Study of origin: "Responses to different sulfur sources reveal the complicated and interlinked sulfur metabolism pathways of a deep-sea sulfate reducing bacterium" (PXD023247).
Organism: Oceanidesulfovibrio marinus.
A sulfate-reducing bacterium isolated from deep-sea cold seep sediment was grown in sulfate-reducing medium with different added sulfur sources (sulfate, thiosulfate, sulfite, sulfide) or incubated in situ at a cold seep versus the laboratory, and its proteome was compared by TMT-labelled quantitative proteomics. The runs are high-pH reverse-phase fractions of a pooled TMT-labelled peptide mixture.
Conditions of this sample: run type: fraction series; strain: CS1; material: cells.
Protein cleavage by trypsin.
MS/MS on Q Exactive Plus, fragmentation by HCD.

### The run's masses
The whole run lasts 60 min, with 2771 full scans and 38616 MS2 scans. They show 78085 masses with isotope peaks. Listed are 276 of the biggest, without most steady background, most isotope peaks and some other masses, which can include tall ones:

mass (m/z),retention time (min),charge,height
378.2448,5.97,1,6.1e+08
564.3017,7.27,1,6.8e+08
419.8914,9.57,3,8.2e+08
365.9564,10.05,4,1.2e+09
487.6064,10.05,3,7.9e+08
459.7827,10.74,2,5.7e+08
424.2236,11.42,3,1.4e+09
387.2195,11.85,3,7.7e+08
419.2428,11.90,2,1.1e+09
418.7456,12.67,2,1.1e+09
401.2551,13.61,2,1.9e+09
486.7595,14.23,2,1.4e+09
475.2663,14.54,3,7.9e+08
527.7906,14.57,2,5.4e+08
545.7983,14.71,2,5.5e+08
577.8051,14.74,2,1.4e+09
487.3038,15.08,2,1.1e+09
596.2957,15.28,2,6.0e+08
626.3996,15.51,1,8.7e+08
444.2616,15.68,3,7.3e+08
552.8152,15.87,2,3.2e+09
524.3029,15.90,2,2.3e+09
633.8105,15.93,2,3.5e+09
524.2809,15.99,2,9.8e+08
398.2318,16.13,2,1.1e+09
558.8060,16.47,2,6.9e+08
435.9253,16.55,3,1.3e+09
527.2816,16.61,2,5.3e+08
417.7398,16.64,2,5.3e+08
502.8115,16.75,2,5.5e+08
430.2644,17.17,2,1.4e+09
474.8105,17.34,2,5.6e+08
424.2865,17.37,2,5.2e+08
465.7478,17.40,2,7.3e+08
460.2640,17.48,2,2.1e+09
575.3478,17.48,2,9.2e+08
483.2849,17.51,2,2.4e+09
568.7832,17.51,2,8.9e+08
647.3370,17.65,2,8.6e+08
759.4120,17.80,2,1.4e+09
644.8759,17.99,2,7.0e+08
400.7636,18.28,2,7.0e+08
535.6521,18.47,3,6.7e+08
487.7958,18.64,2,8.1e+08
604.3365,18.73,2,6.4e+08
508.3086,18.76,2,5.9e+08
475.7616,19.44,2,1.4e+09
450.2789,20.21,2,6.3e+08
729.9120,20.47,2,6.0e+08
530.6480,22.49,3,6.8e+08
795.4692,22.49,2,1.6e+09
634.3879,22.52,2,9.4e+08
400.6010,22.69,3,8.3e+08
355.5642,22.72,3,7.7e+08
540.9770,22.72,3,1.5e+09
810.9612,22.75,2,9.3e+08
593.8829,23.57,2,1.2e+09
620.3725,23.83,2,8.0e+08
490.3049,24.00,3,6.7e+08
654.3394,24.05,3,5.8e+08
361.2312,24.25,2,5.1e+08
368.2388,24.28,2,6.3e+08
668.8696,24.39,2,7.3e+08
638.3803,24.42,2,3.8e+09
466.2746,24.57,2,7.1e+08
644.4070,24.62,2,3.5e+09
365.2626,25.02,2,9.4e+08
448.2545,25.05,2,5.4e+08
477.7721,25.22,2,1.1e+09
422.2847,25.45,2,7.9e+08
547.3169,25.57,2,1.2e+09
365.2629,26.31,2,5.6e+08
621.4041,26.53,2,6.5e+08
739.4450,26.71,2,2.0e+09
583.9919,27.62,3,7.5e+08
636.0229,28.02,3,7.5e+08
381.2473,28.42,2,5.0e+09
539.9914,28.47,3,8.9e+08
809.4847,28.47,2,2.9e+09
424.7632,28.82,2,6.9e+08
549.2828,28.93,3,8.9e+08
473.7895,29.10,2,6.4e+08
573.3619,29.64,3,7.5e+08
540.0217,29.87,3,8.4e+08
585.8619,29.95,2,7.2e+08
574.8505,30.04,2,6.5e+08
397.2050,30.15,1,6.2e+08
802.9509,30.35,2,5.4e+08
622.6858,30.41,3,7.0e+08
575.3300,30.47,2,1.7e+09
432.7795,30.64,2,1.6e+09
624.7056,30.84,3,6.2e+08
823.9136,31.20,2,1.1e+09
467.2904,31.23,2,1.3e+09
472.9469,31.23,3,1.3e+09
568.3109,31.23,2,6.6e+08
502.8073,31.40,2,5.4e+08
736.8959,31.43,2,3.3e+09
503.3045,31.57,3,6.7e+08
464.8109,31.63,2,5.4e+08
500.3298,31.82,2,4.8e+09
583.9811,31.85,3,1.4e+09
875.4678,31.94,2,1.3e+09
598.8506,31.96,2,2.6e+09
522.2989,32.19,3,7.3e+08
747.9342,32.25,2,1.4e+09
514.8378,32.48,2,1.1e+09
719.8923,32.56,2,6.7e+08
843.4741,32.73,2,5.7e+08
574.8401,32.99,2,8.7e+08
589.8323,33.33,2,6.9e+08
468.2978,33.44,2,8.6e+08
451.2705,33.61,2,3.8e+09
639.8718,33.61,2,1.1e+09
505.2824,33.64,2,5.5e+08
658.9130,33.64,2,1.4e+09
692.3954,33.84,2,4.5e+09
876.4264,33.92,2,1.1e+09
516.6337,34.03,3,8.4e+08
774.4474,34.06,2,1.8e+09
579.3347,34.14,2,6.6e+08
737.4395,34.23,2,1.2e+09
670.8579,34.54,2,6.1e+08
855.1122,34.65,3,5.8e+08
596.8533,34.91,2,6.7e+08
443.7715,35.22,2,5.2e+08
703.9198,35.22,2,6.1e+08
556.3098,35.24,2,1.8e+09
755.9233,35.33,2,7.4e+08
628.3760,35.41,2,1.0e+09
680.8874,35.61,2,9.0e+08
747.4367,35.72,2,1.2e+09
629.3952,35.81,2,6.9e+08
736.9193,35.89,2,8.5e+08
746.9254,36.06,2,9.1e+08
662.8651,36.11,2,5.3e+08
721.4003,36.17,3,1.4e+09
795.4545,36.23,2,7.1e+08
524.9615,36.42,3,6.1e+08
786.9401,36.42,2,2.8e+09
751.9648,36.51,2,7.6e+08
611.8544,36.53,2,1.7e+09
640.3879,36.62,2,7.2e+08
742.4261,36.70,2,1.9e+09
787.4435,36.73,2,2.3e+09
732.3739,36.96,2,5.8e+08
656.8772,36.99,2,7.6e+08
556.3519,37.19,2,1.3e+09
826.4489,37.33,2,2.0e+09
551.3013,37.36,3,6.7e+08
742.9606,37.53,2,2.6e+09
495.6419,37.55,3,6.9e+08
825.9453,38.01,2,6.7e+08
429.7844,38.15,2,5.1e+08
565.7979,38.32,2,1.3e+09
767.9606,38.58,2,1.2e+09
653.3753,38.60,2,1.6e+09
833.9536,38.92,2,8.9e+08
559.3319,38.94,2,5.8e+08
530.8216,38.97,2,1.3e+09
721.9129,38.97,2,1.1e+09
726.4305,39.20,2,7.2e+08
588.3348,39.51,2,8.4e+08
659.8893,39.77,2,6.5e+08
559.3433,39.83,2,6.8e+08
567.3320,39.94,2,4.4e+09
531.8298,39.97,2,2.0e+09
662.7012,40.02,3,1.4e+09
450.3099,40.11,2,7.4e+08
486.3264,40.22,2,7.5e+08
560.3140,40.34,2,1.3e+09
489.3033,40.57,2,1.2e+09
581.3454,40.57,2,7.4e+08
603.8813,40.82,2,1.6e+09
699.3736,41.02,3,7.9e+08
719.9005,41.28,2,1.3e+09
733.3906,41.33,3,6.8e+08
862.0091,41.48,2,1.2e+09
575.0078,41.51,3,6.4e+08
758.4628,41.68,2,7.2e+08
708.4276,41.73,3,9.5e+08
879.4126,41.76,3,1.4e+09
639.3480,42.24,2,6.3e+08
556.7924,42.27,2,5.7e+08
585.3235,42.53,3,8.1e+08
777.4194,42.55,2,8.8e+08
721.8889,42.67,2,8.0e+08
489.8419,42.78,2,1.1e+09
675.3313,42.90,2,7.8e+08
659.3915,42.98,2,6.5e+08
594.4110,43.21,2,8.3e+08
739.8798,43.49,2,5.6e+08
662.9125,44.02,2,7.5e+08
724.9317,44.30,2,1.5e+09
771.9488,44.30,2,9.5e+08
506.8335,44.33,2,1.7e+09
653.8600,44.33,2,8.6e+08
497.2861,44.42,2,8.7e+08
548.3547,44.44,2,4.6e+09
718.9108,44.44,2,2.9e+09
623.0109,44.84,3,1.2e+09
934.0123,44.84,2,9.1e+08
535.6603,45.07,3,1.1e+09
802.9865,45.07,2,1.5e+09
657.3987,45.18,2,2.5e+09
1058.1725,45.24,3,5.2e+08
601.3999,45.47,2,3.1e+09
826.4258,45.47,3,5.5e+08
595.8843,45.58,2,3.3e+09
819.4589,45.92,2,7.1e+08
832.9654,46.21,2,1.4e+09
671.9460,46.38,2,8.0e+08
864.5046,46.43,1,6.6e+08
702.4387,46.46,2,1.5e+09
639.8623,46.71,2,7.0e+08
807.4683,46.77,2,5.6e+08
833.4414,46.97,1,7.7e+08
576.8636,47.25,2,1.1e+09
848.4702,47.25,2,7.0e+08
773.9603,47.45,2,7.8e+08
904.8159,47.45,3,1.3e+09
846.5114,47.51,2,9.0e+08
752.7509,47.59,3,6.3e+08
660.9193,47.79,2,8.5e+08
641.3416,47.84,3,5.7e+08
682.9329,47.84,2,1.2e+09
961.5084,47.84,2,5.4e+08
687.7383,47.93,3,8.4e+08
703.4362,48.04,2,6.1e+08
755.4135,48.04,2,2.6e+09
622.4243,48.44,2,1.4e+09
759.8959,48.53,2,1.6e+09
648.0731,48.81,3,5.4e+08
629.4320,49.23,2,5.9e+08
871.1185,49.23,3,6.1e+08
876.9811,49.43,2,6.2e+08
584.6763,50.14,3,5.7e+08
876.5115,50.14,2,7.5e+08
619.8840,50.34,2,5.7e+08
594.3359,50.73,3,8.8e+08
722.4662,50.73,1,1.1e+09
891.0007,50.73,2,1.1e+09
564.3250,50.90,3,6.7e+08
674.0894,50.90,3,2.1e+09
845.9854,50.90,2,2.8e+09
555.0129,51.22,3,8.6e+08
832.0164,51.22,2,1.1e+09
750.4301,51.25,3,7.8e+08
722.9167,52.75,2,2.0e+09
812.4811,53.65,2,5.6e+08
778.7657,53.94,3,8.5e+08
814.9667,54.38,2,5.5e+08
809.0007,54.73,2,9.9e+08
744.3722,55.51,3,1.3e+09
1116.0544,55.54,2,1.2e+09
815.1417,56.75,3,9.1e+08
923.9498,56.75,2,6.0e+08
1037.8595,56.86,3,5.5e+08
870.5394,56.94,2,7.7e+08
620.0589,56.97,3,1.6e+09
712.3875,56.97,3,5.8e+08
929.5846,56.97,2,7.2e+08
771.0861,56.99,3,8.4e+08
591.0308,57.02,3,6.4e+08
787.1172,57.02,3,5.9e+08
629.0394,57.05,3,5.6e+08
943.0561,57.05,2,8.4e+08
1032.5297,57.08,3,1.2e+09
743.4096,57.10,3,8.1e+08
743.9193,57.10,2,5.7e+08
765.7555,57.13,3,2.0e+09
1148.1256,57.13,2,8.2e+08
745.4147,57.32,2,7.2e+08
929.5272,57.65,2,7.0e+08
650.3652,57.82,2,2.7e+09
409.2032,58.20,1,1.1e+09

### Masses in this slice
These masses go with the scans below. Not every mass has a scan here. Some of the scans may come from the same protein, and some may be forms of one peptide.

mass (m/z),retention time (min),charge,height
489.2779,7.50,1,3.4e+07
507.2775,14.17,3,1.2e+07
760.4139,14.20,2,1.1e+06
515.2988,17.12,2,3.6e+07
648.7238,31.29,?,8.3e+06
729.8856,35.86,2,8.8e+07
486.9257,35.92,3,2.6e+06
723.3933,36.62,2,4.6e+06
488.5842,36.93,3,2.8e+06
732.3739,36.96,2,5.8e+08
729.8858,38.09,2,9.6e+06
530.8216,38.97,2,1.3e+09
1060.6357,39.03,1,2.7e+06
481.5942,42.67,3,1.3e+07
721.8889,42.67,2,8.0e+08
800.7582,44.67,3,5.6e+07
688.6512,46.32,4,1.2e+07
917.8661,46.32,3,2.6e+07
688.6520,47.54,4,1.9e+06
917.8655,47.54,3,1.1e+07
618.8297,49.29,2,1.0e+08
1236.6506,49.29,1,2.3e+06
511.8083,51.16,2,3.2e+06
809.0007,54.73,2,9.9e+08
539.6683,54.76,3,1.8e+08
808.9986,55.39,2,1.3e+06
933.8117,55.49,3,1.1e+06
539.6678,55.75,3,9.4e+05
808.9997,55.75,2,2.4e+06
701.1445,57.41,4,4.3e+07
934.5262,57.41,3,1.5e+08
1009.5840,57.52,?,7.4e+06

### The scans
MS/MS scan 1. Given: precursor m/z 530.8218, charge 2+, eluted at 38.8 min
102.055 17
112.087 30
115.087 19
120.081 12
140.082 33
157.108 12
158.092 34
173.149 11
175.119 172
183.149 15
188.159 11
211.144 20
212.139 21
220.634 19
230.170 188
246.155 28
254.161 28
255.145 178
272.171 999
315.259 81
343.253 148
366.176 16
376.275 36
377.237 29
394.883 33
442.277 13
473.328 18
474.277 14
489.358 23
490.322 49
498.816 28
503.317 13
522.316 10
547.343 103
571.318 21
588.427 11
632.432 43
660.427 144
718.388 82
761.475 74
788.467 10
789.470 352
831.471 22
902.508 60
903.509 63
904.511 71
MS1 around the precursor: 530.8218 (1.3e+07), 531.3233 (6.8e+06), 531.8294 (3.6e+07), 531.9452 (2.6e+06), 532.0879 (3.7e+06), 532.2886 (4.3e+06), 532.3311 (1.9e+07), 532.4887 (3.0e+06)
Matched peaks: y(1) +R (175.119), y(2) +P (272.171), y(5) +GIE (571.318), y(6) +F (718.388), b(1) +(tmt)-I (343.253), b(2) +F (490.322), b(3) +G (547.343), b(4) +I (660.427), b(5) +E (789.470), y(1)-H2O (157.108), y(1)-NH3 (158.092), y(2)-H2O (254.161), y(2)-NH3 (255.145), a(1) (315.259), a(4) (632.432), a(5) (761.475), imm(E) (102.055), imm(R-NH3) (112.087), imm(F) (120.081), intact tag (230.170)
Ranking:
  (tmt)-IFGIEPR (99%)
Source protein: Phosphate acetyltransferase (E8L03_10970, A0ABX6NIH9)

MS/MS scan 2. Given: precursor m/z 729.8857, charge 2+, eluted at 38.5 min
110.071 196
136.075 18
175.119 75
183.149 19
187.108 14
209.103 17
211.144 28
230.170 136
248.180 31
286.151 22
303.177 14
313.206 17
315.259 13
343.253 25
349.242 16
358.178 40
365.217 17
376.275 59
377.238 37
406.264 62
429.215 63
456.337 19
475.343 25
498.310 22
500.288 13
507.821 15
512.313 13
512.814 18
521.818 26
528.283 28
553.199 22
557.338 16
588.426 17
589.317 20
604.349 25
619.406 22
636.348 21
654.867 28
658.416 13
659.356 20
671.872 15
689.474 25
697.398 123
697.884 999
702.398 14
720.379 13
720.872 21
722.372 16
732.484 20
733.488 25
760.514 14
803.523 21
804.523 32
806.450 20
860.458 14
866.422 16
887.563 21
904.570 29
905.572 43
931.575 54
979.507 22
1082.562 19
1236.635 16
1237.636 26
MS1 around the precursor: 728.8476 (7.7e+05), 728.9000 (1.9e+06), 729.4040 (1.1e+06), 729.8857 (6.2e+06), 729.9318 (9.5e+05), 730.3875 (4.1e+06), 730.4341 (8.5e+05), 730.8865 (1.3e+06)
Matched peaks: y(1) +R (175.119), y(2) +Q (303.177), y(6) (806.450), y(8) +FE (1082.562), y(2)-NH3 (286.151), y(4)-NH3 (512.313), b(3)-CH4SO (589.317), b(5)-CH4SO (866.422), b(6)-CH4SO (979.507), precursor-CH4SO 2+ (697.884), precursor-H2O 2+ (720.872), imm(Y) (136.075), intact tag (230.170)
Ranking:
  (tmt)-M(ox)FEYNLIQR (90%)
Source protein: Phosphate acetyltransferase (E8L03_10970, A0ABX6NIH9)

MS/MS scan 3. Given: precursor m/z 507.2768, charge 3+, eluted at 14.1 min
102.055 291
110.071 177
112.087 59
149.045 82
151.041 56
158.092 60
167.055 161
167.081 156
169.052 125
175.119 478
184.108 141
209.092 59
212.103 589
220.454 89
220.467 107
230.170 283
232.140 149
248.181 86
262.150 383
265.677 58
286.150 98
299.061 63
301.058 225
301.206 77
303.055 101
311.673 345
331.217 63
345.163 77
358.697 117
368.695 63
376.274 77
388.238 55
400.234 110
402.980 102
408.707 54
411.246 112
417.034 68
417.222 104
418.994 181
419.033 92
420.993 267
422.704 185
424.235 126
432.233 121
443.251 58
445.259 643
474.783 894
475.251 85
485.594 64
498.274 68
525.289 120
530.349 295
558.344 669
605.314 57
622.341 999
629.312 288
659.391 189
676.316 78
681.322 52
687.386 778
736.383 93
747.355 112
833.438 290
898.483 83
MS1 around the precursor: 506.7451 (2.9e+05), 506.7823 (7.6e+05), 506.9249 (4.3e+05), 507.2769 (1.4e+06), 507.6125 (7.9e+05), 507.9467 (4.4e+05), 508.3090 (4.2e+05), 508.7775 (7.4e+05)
Matched peaks: y(1) +R (175.119), y(3) +VH (411.246), y(4) +N (525.289), y(5) +P (622.341), y(5) 2+ (311.673), y(6) +N (736.383), y(6) 2+ (368.695), y(7) +P (833.438), y(7) 2+ (417.222), b(1) +(tmt)-T (331.217), b(2) +G (388.238), b(3) +G (445.259), b(4) +I (558.344), b(5) +E (687.386), b(7) +PN (898.483), y(1)-NH3 (158.092), y(5)-NH3 (605.314), y(7)-NH3 2+ (408.707), a(4) (530.349), a(5) (659.391), int PN-CO (184.108), int PN (212.103), imm(E) (102.055), imm(H) (110.071), imm(R-NH3) (112.087), intact tag (230.170)
Ranking:
  (tmt)-TGGIEPNPNVHR (99%)
Source protein: Phosphate acetyltransferase (E8L03_10970, A0ABX6NIH9)

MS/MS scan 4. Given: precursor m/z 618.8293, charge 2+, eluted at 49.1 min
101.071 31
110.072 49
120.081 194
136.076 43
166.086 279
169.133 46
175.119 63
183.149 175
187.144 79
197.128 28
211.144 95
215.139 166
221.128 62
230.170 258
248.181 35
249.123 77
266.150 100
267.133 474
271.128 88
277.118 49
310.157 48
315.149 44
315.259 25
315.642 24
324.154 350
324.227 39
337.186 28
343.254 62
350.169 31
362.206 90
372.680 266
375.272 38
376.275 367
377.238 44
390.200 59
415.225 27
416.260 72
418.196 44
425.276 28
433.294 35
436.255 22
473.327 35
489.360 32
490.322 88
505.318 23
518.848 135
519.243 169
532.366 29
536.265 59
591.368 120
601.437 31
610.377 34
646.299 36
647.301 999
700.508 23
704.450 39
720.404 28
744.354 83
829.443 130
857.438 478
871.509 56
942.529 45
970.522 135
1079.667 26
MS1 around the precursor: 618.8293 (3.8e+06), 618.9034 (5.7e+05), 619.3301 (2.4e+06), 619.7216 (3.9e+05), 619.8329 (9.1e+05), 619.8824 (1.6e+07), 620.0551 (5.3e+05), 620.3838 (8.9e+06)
Matched peaks: y(1) +F (166.086), y(2) +T (267.133), b(1) +(tmt)-C(cam) (390.200), b(2) +E (519.243), b(3) +Q (647.301), b(4) +P (744.354), b(5) +L (857.438), b(6) +L (970.522), y(2)-H2O (249.123), y(7)-H2O (829.443), a(1) (362.206), a(6) (942.529), int PL-CO (183.149), int LT-CO (187.144), int LT-H2O (197.128), int PL (211.144), int LT (215.139), int PLL (324.227), int PLLT (425.276), imm(Q) (101.071), imm(F) (120.081), intact tag (230.170)
Ranking:
  (tmt)-C(cam)EQPLLTF (99%)
Source protein: Phosphate acetyltransferase (E8L03_10970, A0ABX6NIH9)

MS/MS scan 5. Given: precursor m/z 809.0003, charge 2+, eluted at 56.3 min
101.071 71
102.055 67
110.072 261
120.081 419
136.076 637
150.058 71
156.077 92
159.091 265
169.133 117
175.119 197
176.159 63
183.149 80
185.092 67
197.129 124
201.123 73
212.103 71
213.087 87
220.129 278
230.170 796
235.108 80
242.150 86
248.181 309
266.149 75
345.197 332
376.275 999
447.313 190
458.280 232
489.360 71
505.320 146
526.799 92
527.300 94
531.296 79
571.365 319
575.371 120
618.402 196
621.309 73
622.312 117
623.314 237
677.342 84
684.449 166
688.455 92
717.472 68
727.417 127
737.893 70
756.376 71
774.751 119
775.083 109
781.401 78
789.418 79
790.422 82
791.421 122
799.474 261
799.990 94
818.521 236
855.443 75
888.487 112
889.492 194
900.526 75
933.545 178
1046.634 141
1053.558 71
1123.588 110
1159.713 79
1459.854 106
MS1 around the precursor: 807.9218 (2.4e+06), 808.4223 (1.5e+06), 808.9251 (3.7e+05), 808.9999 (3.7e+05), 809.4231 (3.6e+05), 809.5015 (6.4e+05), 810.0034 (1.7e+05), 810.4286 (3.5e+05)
Matched peaks: y(1) +K(tmt) (376.275), y(2) +E (505.320), y(3) +L (618.402), y(4) +V (717.472), y(5) +T (818.521), y(6) +D (933.545), y(7) +I (1046.634), y(8) +L (1159.713), b(1) +(tmt)-D (345.197), b(2) +L (458.280), b(3) +L (571.365), b(4) +I (684.449), b(5) +D (799.474), b(6) +T (900.526), precursor-H2O 2+ (799.990), imm(E) (102.055), intact tag (230.170)
Ranking:
  (tmt)-DLLIDTVLEK(tmt) (99%)
Source protein: Phosphate acetyltransferase (E8L03_10970, A0ABX6NIH9)

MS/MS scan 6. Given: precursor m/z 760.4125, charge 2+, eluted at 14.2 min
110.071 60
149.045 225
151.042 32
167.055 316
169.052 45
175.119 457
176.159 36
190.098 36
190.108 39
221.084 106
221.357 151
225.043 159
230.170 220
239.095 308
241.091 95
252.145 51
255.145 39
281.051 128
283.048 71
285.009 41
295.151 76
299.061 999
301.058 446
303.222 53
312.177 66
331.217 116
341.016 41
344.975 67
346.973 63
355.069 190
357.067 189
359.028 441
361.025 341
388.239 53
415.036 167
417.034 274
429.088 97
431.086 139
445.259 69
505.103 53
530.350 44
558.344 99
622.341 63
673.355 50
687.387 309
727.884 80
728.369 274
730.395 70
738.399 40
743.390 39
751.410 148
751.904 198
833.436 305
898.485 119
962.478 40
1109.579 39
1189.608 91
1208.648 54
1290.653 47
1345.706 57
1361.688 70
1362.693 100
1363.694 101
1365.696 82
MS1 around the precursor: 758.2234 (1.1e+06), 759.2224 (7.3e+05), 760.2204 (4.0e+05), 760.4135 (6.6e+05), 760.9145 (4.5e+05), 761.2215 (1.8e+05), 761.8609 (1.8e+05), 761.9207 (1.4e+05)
The same neutral mass as scan 3, at another charge and at about the same time. Shared peaks include scan 3's b(2), b(3), b(4), b(5), b(7), y(1), y(5) and y(7).
Matched peaks: y(1) +R (175.119), y(2) +H (312.177), y(5) +PNV (622.341), y(7) +PN (833.436), y(8) +E (962.478), y(11) +GGI (1189.608), b(1) +(tmt)-T (331.217), b(2) +G (388.239), b(3) +G (445.259), b(4) +I (558.344), b(5) +E (687.387), b(7) +PN (898.485), b(9) +PN (1109.579), b(10) +V (1208.648), b(11) +H (1345.706), b(11) 2+ (673.355), y(2)-NH3 (295.151), a(1) (303.222), a(4) (530.350), precursor-H2O 2+ (751.410), precursor-NH3 2+ (751.904), imm(H) (110.071), intact tag (230.170)
Ranking:
  (tmt)-TGGIEPNPNVHR (99%)
Source protein: Phosphate acetyltransferase (E8L03_10970, A0ABX6NIH9)

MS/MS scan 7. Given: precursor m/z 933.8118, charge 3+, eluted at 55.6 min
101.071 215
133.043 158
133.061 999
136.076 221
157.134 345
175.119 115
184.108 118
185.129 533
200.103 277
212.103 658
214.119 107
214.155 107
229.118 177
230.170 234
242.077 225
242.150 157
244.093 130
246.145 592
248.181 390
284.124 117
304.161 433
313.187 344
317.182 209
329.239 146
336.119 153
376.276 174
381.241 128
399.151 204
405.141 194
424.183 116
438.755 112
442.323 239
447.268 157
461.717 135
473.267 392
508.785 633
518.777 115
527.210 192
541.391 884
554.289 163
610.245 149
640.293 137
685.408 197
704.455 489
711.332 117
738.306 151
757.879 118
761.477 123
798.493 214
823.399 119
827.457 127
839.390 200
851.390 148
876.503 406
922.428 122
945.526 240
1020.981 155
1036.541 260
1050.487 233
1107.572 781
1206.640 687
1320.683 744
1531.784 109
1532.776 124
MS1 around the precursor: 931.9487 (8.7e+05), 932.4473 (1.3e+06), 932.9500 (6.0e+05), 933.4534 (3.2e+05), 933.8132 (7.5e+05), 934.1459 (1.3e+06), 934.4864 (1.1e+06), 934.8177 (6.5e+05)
Matched peaks: y(1) +N (133.061), y(2) +L (246.145), y(3) +A (317.182), b(1) +(tmt)-V (329.239), b(2) +L (442.323), b(3) +V (541.391), b(4) +Y (704.455), b(5) +G (761.477), b(6) +D (876.503), b(7) +C(cam) (1036.541), b(8) +A (1107.572), b(9) +V (1206.640), b(10) +N (1320.683), b(12) +PN (1531.784), y(2)-NH3 (229.118), int LA-CO (157.134), int NP-CO (184.108), int LA (185.129), int AQ (200.103), int NP (212.103), int VN (214.119), int QL-CO (214.155), int QL (242.150), int DQ (244.093), int PDA (284.124), int QLA (313.187), int YGD (336.119), int PDAD (399.151), int PNPD (424.183), int PDADQ (527.210), int PNPDAD (610.245), int PDADQL (640.293), imm(Q) (101.071), imm(C(cam)) (133.043), imm(Y) (136.076), intact tag (230.170), b(12) iso1 (1532.776)
Ranking:
  (tmt)-VLVYGDC(cam)AVNPNPDADQLAQIALN (99%)
Source protein: Phosphate acetyltransferase (E8L03_10970, A0ABX6NIH9)

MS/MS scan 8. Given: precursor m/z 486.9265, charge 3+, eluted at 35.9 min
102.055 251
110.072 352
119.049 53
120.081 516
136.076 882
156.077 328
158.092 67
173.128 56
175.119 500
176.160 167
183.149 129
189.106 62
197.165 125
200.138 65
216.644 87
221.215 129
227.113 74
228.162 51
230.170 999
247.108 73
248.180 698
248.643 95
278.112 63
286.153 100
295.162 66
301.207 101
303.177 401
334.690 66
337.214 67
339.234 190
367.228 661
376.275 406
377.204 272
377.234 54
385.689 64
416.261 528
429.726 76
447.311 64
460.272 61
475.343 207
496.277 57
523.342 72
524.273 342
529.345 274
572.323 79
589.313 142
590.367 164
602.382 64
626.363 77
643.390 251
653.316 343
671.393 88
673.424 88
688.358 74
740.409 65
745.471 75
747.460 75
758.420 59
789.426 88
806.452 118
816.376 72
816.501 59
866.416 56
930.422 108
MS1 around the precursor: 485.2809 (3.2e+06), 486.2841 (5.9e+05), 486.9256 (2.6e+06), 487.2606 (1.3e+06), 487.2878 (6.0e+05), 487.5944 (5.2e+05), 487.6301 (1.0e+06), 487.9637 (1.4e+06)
Same neutral mass as scan 2, in a different charge state, but 3 min earlier. Shared peaks include scan 2's y(1), y(2) and y(6).
Matched peaks: y(1) +R (175.119), y(2) +Q (303.177), y(3) +I (416.261), y(4) +L (529.345), y(5) +N (643.390), y(6) +Y (806.452), b(1) +(tmt)-M(ox) (377.204), b(2) +F (524.273), b(3) +E (653.316), b(4) +Y (816.376), b(5) +N (930.422), y(1)-NH3 (158.092), y(2)-NH3 (286.153), y(5)-NH3 (626.363), y(6)-NH3 (789.426), b(2)-CH4SO (460.272), a(2) (496.277), int YN (278.112), imm(E) (102.055), imm(F) (120.081), imm(Y) (136.076), intact tag (230.170)
Ranking:
  (tmt)-M(ox)FEYNLIQR (99%)
Source protein: Phosphate acetyltransferase (E8L03_10970, A0ABX6NIH9)

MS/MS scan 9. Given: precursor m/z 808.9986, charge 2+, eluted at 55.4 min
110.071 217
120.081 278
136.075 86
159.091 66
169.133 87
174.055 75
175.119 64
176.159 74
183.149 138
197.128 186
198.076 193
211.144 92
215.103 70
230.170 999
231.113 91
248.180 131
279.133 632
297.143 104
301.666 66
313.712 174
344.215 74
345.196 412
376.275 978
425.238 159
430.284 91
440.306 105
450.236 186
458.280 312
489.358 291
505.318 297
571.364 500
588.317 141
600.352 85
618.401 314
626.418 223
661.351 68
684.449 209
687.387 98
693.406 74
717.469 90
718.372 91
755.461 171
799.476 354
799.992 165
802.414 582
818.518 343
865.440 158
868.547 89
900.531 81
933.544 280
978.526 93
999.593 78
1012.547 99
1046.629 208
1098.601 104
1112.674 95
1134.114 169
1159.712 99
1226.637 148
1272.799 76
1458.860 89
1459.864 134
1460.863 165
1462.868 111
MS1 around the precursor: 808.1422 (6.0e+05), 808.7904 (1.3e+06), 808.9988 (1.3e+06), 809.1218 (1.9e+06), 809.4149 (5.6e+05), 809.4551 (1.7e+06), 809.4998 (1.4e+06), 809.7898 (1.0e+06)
Same precursor as scan 5. The peaks in common include scan 5's y(1), y(2), y(3), y(4), y(5), y(6), y(7) and y(8).
Matched peaks: y(1) +K(tmt) (376.275), y(2) +E (505.318), y(3) +L (618.401), y(4) +V (717.469), y(5) +T (818.518), y(6) +D (933.544), y(7) +I (1046.629), y(8) +L (1159.712), y(9) +L (1272.799), b(1) +(tmt)-D (345.196), b(2) +L (458.280), b(3) +L (571.364), b(4) +I (684.449), b(5) +D (799.476), b(6) +T (900.531), b(7) +V (999.593), b(8) +L (1112.674), a(2) (430.284), precursor-H2O 2+ (799.992), intact tag (230.170)
Ranking:
  (tmt)-DLLIDTVLEK(tmt) (99%)
Source protein: Phosphate acetyltransferase (E8L03_10970, A0ABX6NIH9)

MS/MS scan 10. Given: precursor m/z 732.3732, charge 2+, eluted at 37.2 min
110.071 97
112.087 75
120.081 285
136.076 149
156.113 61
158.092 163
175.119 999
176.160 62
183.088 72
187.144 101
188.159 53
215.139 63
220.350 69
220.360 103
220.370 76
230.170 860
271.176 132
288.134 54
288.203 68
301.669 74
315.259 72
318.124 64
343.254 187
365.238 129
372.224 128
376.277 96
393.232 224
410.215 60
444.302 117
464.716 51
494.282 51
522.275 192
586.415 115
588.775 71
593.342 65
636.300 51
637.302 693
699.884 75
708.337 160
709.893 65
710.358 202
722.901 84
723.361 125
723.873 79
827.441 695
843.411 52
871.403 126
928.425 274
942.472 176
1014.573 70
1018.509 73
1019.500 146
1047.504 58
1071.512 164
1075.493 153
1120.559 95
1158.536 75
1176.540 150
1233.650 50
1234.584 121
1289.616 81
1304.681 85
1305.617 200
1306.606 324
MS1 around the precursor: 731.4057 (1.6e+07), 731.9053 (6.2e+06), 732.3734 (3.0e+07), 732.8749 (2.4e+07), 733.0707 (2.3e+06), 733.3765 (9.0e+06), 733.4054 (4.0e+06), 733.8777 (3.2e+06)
Matched peaks: y(1) +R (175.119), y(2) +L (288.203), y(5) +GFT (593.342), y(7) +AY (827.441), y(8) +D (942.472), y(9) +E (1071.512), b(1) +(tmt)-Y (393.232), b(2) +E (522.275), b(3) +D (637.302), b(4) +A (708.337), b(5) +Y (871.403), b(6) +G (928.425), b(7) +F (1075.493), b(8) +T (1176.540), b(9) +L (1289.616), y(1)-NH3 (158.092), y(2)-NH3 (271.176), y(3)-NH3 (372.224), b(8)-H2O (1158.536), a(1) (365.238), a(2) (494.282), a(5) (843.411), a(7) (1047.504), precursor-H2O 2+ (723.361), int TL-CO (187.144), int TL (215.139), imm(R-NH3) (112.087), imm(F) (120.081), imm(Y) (136.076), intact tag (230.170)
Ranking:
  (tmt)-YEDAYGFTLR (99%)
Source protein: Phosphate acetyltransferase (E8L03_10970, A0ABX6NIH9)

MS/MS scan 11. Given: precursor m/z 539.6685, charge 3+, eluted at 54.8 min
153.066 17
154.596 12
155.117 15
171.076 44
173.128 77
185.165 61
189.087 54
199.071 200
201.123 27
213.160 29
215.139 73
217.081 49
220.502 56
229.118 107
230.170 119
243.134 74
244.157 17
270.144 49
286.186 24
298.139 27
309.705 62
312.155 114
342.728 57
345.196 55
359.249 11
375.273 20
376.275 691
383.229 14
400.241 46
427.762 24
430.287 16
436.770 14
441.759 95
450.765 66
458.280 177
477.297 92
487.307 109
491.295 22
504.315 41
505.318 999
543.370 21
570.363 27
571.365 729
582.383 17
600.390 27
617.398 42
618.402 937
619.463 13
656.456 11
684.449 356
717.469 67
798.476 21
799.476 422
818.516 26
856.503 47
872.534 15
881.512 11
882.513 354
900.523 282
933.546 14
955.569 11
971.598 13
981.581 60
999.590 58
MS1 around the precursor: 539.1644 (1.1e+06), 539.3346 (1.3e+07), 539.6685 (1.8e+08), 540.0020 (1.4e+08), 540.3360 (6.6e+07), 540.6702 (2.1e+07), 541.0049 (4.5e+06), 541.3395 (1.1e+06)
Same neutral mass as scan 9, in a different charge state. Recurring here: that scan's b(6), b(7), y(1), y(2), y(3), y(4), y(5) and y(6).
Matched peaks: y(1) +K(tmt) (376.275), y(2) +E (505.318), y(3) +L (618.402), y(3) 2+ (309.705), y(4) +V (717.469), y(5) +T (818.516), y(6) +D (933.546), b(1) +(tmt)-D (345.196), b(2) +L (458.280), b(3) +L (571.365), b(4) +I (684.449), b(5) +D (799.476), b(6) +T (900.523), b(7) +V (999.590), y(1)-NH3 (359.249), y(2)-H2O (487.307), y(2)-H2O 2+ (244.157), y(3)-H2O (600.390), b(6)-H2O (882.513), b(7)-H2O (981.581), a(2) (430.287), a(3) (543.370), a(4) (656.456), a(6) (872.534), a(7) (971.598), int TV-CO (173.128), int VL-CO (185.165), int DT-CO (189.087), int DT-H2O (199.071), int TV (201.123), int VL (213.160), int LE-CO (215.139), int DT (217.081), int ID (229.118), int LE (243.134), intact tag (230.170)
Ranking:
  (tmt)-DLLIDTVLEK(tmt) (99%)
Source protein: Phosphate acetyltransferase (E8L03_10970, A0ABX6NIH9)

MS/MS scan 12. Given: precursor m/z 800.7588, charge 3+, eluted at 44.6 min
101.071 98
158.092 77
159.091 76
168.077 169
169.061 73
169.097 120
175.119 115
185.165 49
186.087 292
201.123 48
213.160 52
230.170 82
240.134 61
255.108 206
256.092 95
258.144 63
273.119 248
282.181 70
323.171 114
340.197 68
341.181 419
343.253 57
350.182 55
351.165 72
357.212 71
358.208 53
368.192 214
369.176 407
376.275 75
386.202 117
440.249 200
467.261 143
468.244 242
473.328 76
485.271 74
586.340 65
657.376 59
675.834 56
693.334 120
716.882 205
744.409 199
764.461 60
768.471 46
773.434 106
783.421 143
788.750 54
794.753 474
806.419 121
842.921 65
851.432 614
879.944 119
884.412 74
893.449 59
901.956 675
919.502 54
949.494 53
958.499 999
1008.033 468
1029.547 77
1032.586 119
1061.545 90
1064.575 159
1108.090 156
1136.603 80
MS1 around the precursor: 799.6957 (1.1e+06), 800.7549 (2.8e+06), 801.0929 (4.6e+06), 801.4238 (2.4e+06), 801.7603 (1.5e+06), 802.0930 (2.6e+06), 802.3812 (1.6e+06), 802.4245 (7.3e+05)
Matched peaks: y(1) +R (175.119), y(6) (693.334), y(7) +L (806.419), y(8) +I (919.502), y(9) +I (1032.586), y(12) 2+ +RED (716.882), y(15) 2+ +PGD (851.432), y(16) 2+ +T (901.956), y(17) 2+ +I (958.499), y(18) 2+ +V (1008.033), y(19) 2+ +L (1064.575), y(20) 2+ +S (1108.090), y(21) 2+ +G (1136.603), b(2) +QG (186.087), b(3) +S (273.119), b(4) +L (386.202), b(5) +V (485.271), y(15)-NH3 2+ (842.921), y(16)-NH3 2+ (893.449), y(17)-H2O 2+ (949.494), b(2)-H2O (168.077), b(2)-NH3 (169.061), b(3)-H2O (255.108), b(3)-NH3 (256.092), b(4)-H2O (368.192), b(4)-NH3 (369.176), b(5)-H2O (467.261), b(5)-NH3 (468.244), b(13)-H2O 2+ (675.834), b(20)-NH3 2+ (1061.545), a(1) (101.071), a(2) (158.092), a(4) (358.208), precursor-H2O 3+ (794.753), int LV-CO (185.165), int SL (201.123), int LV (213.160), int GSL-H2O (240.134), int GSL (258.144), int GSLV (357.212)
Ranking:
  QGSLVITPGDREDIILSC(cam)LASR (99%)
Source protein: Phosphate acetyltransferase (E8L03_10970, A0ABX6NIH9)

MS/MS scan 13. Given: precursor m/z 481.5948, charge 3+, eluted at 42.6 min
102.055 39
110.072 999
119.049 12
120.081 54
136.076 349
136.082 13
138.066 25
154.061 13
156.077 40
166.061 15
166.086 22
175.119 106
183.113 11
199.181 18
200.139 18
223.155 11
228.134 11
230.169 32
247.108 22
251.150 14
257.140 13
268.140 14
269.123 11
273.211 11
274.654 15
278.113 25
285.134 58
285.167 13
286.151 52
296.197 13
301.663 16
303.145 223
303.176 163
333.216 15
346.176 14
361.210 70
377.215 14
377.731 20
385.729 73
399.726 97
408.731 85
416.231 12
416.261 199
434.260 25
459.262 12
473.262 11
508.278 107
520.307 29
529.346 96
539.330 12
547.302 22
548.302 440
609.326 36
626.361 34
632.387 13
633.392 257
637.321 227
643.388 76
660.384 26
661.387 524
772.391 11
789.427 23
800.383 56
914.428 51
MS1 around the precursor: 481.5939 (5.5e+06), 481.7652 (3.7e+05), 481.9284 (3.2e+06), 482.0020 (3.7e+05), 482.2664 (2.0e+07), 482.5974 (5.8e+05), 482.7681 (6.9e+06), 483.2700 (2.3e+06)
Relative to scan 8, this peptide measures about 16.00 Da lighter. Shared peaks include scan 8's y(1), y(2), y(3), y(4) and y(5). Shifted by that mass: that scan's b(1) to 361.210, b(2) to 508.278, b(3) to 637.321, b(4) to 800.383, b(5) to 914.428.
Matched peaks: y(1) +R (175.119), y(2) +Q (303.176), y(3) +I (416.261), y(4) +L (529.346), y(5) +N (643.388), b(1) +(tmt)-M (361.210), b(2) +F (508.278), b(3) +E (637.321), b(4) +Y (800.383), b(5) +N (914.428), y(2)-H2O (285.167), y(2)-NH3 (286.151), y(5)-NH3 (626.361), y(6)-NH3 (789.427), a(1) (333.216), a(3) (609.326), a(4) (772.391), imm(E) (102.055), imm(F) (120.081), imm(Y) (136.076), intact tag (230.169)
Ranking:
  (tmt)-MFEYNLIQR (99%)
Source protein: Phosphate acetyltransferase (E8L03_10970, A0ABX6NIH9)

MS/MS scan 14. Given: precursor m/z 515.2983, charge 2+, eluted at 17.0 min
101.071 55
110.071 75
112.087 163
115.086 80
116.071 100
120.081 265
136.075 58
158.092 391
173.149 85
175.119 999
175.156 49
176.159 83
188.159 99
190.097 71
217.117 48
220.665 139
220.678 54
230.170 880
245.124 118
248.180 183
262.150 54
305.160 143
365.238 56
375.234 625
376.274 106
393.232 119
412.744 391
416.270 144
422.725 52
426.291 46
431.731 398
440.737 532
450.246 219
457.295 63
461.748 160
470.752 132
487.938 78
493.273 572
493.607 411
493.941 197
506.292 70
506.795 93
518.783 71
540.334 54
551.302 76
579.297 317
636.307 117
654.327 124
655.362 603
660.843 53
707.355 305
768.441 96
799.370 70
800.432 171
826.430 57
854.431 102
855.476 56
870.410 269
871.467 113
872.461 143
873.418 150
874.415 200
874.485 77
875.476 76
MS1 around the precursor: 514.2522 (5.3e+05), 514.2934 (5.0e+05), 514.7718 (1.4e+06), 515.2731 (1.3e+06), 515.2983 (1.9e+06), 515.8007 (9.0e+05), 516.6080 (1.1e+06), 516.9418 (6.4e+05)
Matched peaks: y(1) +R (175.119), y(2) +S (262.150), y(3) +L (375.234), b(2) +(tmt)-PV (426.291), b(3) +N (540.334), b(4) +D (655.362), b(5) +L (768.441), b(6) +S (855.476), y(1)-NH3 (158.092), y(2)-NH3 (245.124), precursor-H2O 2+ (506.292), imm(R-NH3) (112.087), intact tag (230.170)
Ranking:
  (tmt)-PVNDLSR (95%)
Source protein: Phosphate acetyltransferase (E8L03_10970, A0ABX6NIH9)

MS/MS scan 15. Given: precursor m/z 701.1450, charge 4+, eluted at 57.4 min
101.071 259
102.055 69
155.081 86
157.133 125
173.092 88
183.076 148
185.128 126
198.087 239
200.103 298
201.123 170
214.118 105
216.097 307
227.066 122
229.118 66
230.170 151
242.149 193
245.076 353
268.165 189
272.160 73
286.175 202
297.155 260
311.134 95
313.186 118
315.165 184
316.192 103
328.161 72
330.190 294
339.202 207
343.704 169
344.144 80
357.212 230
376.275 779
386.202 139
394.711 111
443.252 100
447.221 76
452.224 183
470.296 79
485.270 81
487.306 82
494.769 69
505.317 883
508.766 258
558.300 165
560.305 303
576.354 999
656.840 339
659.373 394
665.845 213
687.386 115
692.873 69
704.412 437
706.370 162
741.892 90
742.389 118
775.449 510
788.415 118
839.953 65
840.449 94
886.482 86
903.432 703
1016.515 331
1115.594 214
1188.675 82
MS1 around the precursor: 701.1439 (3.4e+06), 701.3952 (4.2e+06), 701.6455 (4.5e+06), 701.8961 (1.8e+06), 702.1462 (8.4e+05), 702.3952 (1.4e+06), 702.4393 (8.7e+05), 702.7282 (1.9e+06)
Matched peaks: y(1) +K(tmt) (376.275), y(2) +E (505.317), y(3) +A (576.354), y(4) +Q (704.412), y(5) +A (775.449), y(9) (1188.675), b(2) +(tmt)-GC(cam) (447.221), b(3) +L (560.305), b(4) +V (659.373), b(5) +E (788.415), b(8) +DIV (1115.594), y(2)-H2O (487.306), y(4)-NH3 (687.386), y(4)-H2O 2+ (343.704), y(6)-NH3 (886.482), y(6)-H2O 2+ (443.252), int TA-H2O (155.081), int AI-CO (157.133), int TA (173.092), int AI (185.128), int NT-H2O (198.087), int QA (200.103), int TV (201.123), int VN (214.118), int NT (216.097), int ED-H2O (227.066), int VE (229.118), int IQ (242.149), int ED (245.076), int AIT-H2O (268.165), int TVA (272.160), int AIT (286.175), int VNT-H2O (297.155), int AIQ (313.186), int VNT (315.165), int QAQ (328.161), int VED (344.144), int AITA (357.212), int NTVA (386.202), imm(Q) (101.071), imm(E) (102.055), intact tag (230.170)
Ranking:
  (tmt)-GC(cam)LVEDIVNTVAITAIQAQAEK(tmt) (99%)
Source protein: Phosphate acetyltransferase (E8L03_10970, A0ABX6NIH9)

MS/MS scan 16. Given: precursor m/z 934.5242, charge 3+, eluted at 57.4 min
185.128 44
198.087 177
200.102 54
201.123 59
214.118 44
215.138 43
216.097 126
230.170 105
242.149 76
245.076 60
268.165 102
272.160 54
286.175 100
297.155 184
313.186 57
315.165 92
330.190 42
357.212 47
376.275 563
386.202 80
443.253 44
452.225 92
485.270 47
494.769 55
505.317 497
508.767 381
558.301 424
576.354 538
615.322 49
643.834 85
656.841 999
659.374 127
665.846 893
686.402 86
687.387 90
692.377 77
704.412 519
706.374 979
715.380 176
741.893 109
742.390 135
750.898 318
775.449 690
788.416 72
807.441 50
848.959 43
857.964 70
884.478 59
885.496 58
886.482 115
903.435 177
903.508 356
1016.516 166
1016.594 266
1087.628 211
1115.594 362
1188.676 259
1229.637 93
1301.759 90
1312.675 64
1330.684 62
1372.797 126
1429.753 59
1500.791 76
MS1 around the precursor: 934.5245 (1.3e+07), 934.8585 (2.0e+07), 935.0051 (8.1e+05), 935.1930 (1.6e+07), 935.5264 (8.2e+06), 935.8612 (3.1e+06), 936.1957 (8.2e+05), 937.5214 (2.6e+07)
The same neutral mass as scan 15, in a different charge state and at about the same time. Recurring here: scan 15's b(5), b(8), y(1), y(2), y(3), y(4), y(5) and y(9).
Matched peaks: y(1) +K(tmt) (376.275), y(2) +E (505.317), y(3) +A (576.354), y(4) +Q (704.412), y(5) +A (775.449), y(6) +Q (903.508), y(7) +I (1016.594), y(8) +A (1087.628), y(9) +T (1188.676), y(10) +I (1301.759), y(11) +A (1372.797), b(4) (659.374), b(5) +E (788.416), b(6) +D (903.435), b(8) +IV (1115.594), b(9) +N (1229.637), b(10) +T (1330.684), b(11) +V (1429.753), b(12) +A (1500.791), y(4)-H2O (686.402), y(4)-NH3 (687.387), y(6)-H2O (885.496), y(6)-NH3 (886.482), y(6)-H2O 2+ (443.253), b(10)-H2O (1312.675), int AI (185.128), int NT-H2O (198.087), int QA (200.102), int TV (201.123), int VN (214.118), int IT (215.138), int NT (216.097), int IQ (242.149), int ED (245.076), int AIT-H2O (268.165), int TVA (272.160), int AIT (286.175), int VNT-H2O (297.155), int AIQ (313.186), int VNT (315.165), int AITA (357.212), int NTVA (386.202), intact tag (230.170)
Ranking:
  (tmt)-GC(cam)LVEDIVNTVAITAIQAQAEK(tmt) (99%)
Source protein: Phosphate acetyltransferase (E8L03_10970, A0ABX6NIH9)

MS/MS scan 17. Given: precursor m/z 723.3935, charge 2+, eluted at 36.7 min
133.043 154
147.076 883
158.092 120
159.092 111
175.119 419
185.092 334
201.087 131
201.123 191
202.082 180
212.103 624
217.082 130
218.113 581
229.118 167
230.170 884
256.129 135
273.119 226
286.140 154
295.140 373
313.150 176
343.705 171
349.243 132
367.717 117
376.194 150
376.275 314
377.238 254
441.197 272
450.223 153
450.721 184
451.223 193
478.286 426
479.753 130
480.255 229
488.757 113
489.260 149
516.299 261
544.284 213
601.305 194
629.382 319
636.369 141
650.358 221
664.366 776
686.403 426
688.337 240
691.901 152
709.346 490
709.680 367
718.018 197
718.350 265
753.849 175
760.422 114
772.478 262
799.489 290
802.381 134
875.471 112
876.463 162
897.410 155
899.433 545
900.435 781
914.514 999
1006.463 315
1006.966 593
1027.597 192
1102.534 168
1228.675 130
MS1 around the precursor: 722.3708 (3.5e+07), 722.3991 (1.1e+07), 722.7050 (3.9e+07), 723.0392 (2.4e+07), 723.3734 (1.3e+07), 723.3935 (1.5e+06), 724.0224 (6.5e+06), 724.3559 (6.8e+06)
Matched peaks: y(1) +Q (147.076), y(2) +A (218.113), b(3) +(tmt)-ASQ (516.299), b(4) +L (629.382), b(5) +G (686.403), b(6) +L (799.489), b(7) +D (914.514), b(8) +I (1027.597), b(10) +SN (1228.675), y(2)-NH3 (201.087), int SNA (273.119), int GLD (286.140), intact tag (230.170)
Ranking:
  (tmt)-ASQLGLDISNAQ (99%)
Source protein: Phosphate acetyltransferase (E8L03_10970, A0ABX6NIH9)

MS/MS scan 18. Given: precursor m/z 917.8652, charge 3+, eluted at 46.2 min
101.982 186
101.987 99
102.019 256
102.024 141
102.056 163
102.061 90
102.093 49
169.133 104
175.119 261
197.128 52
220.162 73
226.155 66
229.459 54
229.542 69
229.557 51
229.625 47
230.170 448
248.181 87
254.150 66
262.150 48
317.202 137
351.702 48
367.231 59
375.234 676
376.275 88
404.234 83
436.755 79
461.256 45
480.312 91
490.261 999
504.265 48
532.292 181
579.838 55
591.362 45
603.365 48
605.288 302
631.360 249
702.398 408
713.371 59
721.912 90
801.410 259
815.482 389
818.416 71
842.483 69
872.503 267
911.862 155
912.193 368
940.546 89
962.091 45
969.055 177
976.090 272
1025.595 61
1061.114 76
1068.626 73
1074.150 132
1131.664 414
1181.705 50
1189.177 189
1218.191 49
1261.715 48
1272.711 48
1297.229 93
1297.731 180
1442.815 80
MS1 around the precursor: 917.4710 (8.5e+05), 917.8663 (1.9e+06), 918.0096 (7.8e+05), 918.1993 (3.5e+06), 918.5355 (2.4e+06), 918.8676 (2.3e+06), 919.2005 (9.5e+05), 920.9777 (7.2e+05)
Compared with scan 14, the neutral mass is about 1721.99 Da heavier. Recurring here: scan 14's y(1), y(2) and y(3).
Matched peaks: y(1) +R (175.119), y(2) +S (262.150), y(3) +L (375.234), y(4) +D (490.261), y(5) +N(deam) (605.288), y(7) +PV (801.410), y(8) 2+ +K(tmt) (579.838), y(9) +N (1272.711), y(11) +GL (1442.815), y(11) 2+ (721.912), y(13) 2+ +LQ (842.483), y(15) 2+ +PV (940.546), y(16) 2+ +G (969.055), y(17) 2+ +I (1025.595), y(18) 2+ +A (1061.114), y(22) 2+ (1218.191), b(1) +(tmt)-S (317.202), b(2) +S (404.234), b(3) +G (461.256), b(4) +A (532.292), b(5) +V (631.360), b(6) +A (702.398), b(7) +I (815.482), b(8) +G (872.503), b(10) +PV (1068.626), b(11) +L (1181.705), b(16) 2+ (976.090), b(18) 2+ +PV (1074.150), b(19) 2+ +N(deam) (1131.664), b(20) 2+ +D (1189.177), a(5) (603.365), precursor-H2O 3+ (911.862), precursor-NH3 3+ (912.193), int PV-CO (169.133), int PV (197.128), int GPV (254.150), int IGPV (367.231), intact tag (230.170)
Ranking:
  (tmt)-SSGAVAIGPVLQGLNK(tmt)PVN(deam)DLSR (99%)
Source protein: Phosphate acetyltransferase (E8L03_10970, A0ABX6NIH9)

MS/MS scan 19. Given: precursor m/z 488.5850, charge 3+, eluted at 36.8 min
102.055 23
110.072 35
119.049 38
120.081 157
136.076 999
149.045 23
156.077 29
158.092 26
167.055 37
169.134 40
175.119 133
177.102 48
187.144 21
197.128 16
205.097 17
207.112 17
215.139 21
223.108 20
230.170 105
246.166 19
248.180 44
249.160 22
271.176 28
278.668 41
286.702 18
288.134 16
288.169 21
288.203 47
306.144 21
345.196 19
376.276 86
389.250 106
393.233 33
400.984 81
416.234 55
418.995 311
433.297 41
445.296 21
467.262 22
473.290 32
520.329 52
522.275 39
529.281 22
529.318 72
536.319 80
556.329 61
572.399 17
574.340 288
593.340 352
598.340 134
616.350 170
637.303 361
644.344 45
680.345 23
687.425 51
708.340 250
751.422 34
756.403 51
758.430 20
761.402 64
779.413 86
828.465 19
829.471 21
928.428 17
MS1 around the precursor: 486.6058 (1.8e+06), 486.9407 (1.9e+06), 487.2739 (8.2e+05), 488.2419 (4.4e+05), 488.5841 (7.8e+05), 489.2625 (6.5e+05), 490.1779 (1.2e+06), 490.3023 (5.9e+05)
Same neutral mass as scan 10, in a different charge state and at about the same time. The peaks in common include that scan's b(1), b(2), b(3), b(4), b(6), y(1), y(2) and y(5).
Matched peaks: y(1) +R (175.119), y(2) +L (288.203), y(3) +T (389.250), y(4) +F (536.319), y(5) +G (593.340), y(6) +Y (756.403), b(1) +(tmt)-Y (393.233), b(2) +E (522.275), b(3) +D (637.303), b(4) +A (708.340), b(6) +YG (928.428), y(1)-NH3 (158.092), y(2)-NH3 (271.176), y(5)-H2O 2+ (288.169), a(4) (680.345), int GF-CO (177.102), int TL-CO (187.144), int TL-H2O (197.128), int GF (205.097), int TL (215.139), int GFT-H2O (288.134), int GFT (306.144), imm(E) (102.055), imm(F) (120.081), imm(Y) (136.076), intact tag (230.170)
Ranking:
  (tmt)-YEDAYGFTLR (99%)
Source protein: Phosphate acetyltransferase (E8L03_10970, A0ABX6NIH9)
Another precursor seems to contribute: (tmt)-EAVDIALSGK(tmt), 3+, precursor 487.63. Ions: y(1) (376.276), y(2) (433.297), y(3) (520.329), b(3) (529.318), b(4) (644.344), b(6) (828.465)

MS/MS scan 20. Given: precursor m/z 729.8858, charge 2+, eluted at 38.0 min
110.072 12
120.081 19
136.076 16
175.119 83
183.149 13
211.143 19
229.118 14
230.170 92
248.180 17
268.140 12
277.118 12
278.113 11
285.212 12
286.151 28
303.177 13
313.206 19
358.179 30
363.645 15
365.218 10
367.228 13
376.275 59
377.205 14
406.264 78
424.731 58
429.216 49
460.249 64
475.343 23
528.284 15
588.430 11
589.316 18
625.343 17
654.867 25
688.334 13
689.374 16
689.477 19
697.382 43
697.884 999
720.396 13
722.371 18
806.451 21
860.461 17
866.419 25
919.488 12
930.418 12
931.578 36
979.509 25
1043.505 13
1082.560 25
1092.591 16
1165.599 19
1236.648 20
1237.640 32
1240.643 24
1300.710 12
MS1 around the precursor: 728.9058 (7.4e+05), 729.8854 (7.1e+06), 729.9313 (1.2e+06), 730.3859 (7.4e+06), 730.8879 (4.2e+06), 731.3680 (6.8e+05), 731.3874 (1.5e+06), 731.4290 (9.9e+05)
Same precursor as scan 2. Shared peaks include scan 2's y(1), y(2), y(6) and y(8).
Matched peaks: y(1) +R (175.119), y(2) +Q (303.177), y(6) (806.451), y(8) +FE (1082.560), b(1) +(tmt)-M(ox) (377.205), b(5) (930.418), b(6) +L (1043.505), y(2)-NH3 (286.151), b(3)-CH4SO (589.316), b(5)-CH4SO (866.419), b(6)-CH4SO (979.509), b(7)-CH4SO (1092.591), precursor-CH4SO 2+ (697.884), imm(F) (120.081), imm(Y) (136.076), intact tag (230.170)
Ranking:
  (tmt)-M(ox)FEYNLIQR (90%)
Source protein: Phosphate acetyltransferase (E8L03_10970, A0ABX6NIH9)

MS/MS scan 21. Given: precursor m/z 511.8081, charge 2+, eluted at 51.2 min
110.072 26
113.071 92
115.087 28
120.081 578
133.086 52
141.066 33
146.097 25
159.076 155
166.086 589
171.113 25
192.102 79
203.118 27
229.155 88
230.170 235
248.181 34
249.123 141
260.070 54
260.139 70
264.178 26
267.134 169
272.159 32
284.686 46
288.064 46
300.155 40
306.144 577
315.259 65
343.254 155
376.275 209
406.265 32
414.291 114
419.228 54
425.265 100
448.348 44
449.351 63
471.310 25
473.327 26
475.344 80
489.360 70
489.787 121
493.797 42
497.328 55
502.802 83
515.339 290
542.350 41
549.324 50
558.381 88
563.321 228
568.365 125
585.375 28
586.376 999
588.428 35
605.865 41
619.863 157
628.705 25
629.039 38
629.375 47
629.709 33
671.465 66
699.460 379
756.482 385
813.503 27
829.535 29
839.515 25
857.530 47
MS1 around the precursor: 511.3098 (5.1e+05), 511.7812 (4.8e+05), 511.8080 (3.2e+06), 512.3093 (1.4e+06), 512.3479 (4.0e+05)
Matched peaks: y(1) +F (166.086), y(2) +T (267.134), b(1) +(tmt)-I (343.254), b(2) +A (414.291), b(3) +T (515.339), b(4) +A (586.376), b(5) +L (699.460), b(6) +G (756.482), b(7) +T (857.530), y(2)-H2O (249.123), y(3)-H2O (306.144), y(4)-H2O (419.228), b(3)-H2O (497.328), b(4)-H2O (568.365), b(7)-H2O (839.515), a(1) (315.259), a(4) (558.381), a(5) (671.465), a(7) (829.535), precursor-H2O 2+ (502.802), int GT-H2O (141.066), int GT (159.076), int LG (171.113), int LGT (272.159), imm(F) (120.081), intact tag (230.170)
Ranking:
  (tmt)-IATALGTF (99%)
Source protein: Phosphate acetyltransferase (E8L03_10970, A0ABX6NIH9)

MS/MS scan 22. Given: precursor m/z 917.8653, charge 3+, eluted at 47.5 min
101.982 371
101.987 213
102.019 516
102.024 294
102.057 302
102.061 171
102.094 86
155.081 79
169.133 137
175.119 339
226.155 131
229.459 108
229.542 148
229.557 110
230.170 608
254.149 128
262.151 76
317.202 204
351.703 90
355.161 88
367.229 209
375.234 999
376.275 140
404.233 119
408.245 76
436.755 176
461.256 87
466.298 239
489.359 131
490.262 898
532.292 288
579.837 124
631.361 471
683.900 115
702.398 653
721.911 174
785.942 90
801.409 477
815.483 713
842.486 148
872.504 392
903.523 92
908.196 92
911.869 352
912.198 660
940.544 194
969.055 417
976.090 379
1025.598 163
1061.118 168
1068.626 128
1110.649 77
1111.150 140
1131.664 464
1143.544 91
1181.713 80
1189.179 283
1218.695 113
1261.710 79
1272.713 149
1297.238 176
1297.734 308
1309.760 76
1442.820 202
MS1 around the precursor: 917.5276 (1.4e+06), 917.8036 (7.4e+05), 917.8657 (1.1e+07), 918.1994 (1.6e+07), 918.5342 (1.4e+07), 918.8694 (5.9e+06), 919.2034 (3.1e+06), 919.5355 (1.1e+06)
Same precursor as scan 18. The peaks in common include that scan's y(9), y(11), y(11) 2+, y(13) 2+, y(15) 2+, y(16) 2+, y(17) 2+ and y(18) 2+.
Matched peaks: y(1) +R (175.119), y(2) +S (262.151), y(3) +L (375.234), y(4) +D (490.262), y(7) +PVN(deam) (801.409), y(8) 2+ +K(tmt) (579.837), y(9) +N (1272.713), y(11) +GL (1442.820), y(11) 2+ (721.911), y(12) 2+ +Q (785.942), y(13) 2+ +L (842.486), y(15) 2+ +PV (940.544), y(16) 2+ +G (969.055), y(17) 2+ +I (1025.598), y(18) 2+ +A (1061.118), y(19) 2+ +V (1110.649), b(1) +(tmt)-S (317.202), b(2) +S (404.233), b(3) +G (461.256), b(4) +A (532.292), b(5) +V (631.361), b(6) +A (702.398), b(7) +I (815.483), b(8) +G (872.504), b(10) +PV (1068.626), b(11) +L (1181.713), b(12) +Q (1309.760), b(16) 2+ (976.090), b(19) 2+ +PVN(deam) (1131.664), b(20) 2+ +D (1189.179), precursor-H2O 3+ (911.869), int GP (155.081), int GPV (254.149), intact tag (230.170), precursor-H2O 3+ iso1 (912.198), y(19) 2+ iso1 (1111.150)
Ranking:
  (tmt)-SSGAVAIGPVLQGLNK(tmt)PVN(deam)DLSR (98%)
Source protein: Phosphate acetyltransferase (E8L03_10970, A0ABX6NIH9)

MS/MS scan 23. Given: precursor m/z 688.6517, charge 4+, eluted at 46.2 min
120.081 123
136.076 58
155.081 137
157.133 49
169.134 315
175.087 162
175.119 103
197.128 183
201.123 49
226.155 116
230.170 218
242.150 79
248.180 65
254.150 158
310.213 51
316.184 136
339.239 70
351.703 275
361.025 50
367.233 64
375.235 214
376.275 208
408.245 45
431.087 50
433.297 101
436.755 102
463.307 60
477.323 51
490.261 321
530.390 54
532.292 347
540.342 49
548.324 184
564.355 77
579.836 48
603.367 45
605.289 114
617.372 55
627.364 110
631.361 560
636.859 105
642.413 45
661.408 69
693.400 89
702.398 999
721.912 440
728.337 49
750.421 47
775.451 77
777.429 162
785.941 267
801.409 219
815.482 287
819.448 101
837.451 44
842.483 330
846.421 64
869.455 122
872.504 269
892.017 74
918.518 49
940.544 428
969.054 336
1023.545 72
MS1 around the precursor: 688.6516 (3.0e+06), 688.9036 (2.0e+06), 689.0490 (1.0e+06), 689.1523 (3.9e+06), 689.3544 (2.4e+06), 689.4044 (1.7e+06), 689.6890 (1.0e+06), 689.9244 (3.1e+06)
The same neutral mass as scan 22, at another charge. The peaks in common include scan 22's y(4), y(7), y(8) 2+, y(11) 2+, y(12) 2+, y(13) 2+, y(15) 2+ and y(16) 2+.
Matched peaks: y(1) +R (175.119), y(3) +LS (375.235), y(4) +D (490.261), y(5) +N(deam) (605.289), y(7) +PV (801.409), y(8) 2+ +K(tmt) (579.836), y(9) 2+ +N (636.859), y(10) 2+ +L (693.400), y(11) 2+ +G (721.912), y(12) 2+ +Q (785.941), y(13) 2+ +L (842.483), y(14) 2+ +V (892.017), y(15) 2+ +P (940.544), y(15) 3+ (627.364), y(16) 2+ +G (969.054), b(4) (532.292), b(5) +V (631.361), b(6) +A (702.398), b(7) +I (815.482), b(8) +G (872.504), y(12)-NH3 2+ (777.429), a(5) (603.367), int GP (155.081), int PV-CO (169.134), int PV (197.128), int LS (201.123), int LQ (242.150), int GPV (254.150), int PVL (310.213), int IGPV (367.233), int GLNK(tmt) (642.413), intact tag (230.170)
Ranking:
  (tmt)-SSGAVAIGPVLQGLNK(tmt)PVN(deam)DLSR (99%)
Source protein: Phosphate acetyltransferase (E8L03_10970, A0ABX6NIH9)

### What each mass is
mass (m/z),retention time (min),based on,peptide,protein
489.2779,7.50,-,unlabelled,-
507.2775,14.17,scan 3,(tmt)-TGGIEPNPNVHR,Phosphate acetyltransferase (A0ABX6NIH9)
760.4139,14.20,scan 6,(tmt)-TGGIEPNPNVHR,Phosphate acetyltransferase (A0ABX6NIH9)
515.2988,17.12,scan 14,(tmt)-PVNDLSR,Phosphate acetyltransferase (A0ABX6NIH9)
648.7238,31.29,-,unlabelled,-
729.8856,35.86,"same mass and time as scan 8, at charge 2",(tmt)-M(ox)FEYNLIQR,Phosphate acetyltransferase (A0ABX6NIH9)
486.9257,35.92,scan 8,(tmt)-M(ox)FEYNLIQR,Phosphate acetyltransferase (A0ABX6NIH9)
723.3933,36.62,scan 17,(tmt)-ASQLGLDISNAQ,Phosphate acetyltransferase (A0ABX6NIH9)
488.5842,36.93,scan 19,(tmt)-YEDAYGFTLR,Phosphate acetyltransferase (A0ABX6NIH9)
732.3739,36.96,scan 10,(tmt)-YEDAYGFTLR,Phosphate acetyltransferase (A0ABX6NIH9)
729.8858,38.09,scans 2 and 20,(tmt)-M(ox)FEYNLIQR,Phosphate acetyltransferase (A0ABX6NIH9)
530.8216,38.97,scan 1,(tmt)-IFGIEPR,Phosphate acetyltransferase (A0ABX6NIH9)
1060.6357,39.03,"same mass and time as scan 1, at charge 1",(tmt)-IFGIEPR,Phosphate acetyltransferase (A0ABX6NIH9)
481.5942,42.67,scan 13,(tmt)-MFEYNLIQR,Phosphate acetyltransferase (A0ABX6NIH9)
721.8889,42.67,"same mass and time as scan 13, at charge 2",(tmt)-MFEYNLIQR,Phosphate acetyltransferase (A0ABX6NIH9)
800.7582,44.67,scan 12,QGSLVITPGDREDIILSC(cam)LASR,Phosphate acetyltransferase (A0ABX6NIH9)
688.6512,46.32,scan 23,(tmt)-SSGAVAIGPVLQGLNK(tmt)PVN(deam)DLSR,Phosphate acetyltransferase (A0ABX6NIH9)
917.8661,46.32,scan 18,(tmt)-SSGAVAIGPVLQGLNK(tmt)PVN(deam)DLSR,Phosphate acetyltransferase (A0ABX6NIH9)
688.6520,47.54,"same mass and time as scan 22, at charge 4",(tmt)-SSGAVAIGPVLQGLNK(tmt)PVN(deam)DLSR,Phosphate acetyltransferase (A0ABX6NIH9)
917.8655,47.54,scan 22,(tmt)-SSGAVAIGPVLQGLNK(tmt)PVN(deam)DLSR,Phosphate acetyltransferase (A0ABX6NIH9)
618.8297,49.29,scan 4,(tmt)-C(cam)EQPLLTF,Phosphate acetyltransferase (A0ABX6NIH9)
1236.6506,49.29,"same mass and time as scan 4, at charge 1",(tmt)-C(cam)EQPLLTF,Phosphate acetyltransferase (A0ABX6NIH9)
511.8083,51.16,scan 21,(tmt)-IATALGTF,Phosphate acetyltransferase (A0ABX6NIH9)
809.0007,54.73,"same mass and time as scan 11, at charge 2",(tmt)-DLLIDTVLEK(tmt),Phosphate acetyltransferase (A0ABX6NIH9)
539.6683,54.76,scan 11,(tmt)-DLLIDTVLEK(tmt),Phosphate acetyltransferase (A0ABX6NIH9)
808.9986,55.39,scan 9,(tmt)-DLLIDTVLEK(tmt),Phosphate acetyltransferase (A0ABX6NIH9)
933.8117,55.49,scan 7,(tmt)-VLVYGDC(cam)AVNPNPDADQLAQIALN,Phosphate acetyltransferase (A0ABX6NIH9)
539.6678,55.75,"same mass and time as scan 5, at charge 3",(tmt)-DLLIDTVLEK(tmt),Phosphate acetyltransferase (A0ABX6NIH9)
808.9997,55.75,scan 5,(tmt)-DLLIDTVLEK(tmt),Phosphate acetyltransferase (A0ABX6NIH9)
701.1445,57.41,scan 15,(tmt)-GC(cam)LVEDIVNTVAITAIQAQAEK(tmt),Phosphate acetyltransferase (A0ABX6NIH9)
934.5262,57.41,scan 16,(tmt)-GC(cam)LVEDIVNTVAITAIQAQAEK(tmt),Phosphate acetyltransferase (A0ABX6NIH9)
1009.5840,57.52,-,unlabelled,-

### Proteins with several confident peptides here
- Scans 1, 2, 3, 4, 5, 6, 7, 8, 9, 10, 11, 12, 13, 14, 15, 16, 17, 18, 19, 20, 21, 22 and 23: 13 peptides of Phosphate acetyltransferase (E8L03_10970, A0ABX6NIH9). These scans cover residues 68-77, 89-98, 197-204, 258-279, 293-304, 345-352, 377-385, 431-442, 536-559, 566-572 and 657-701 of its 704 residues.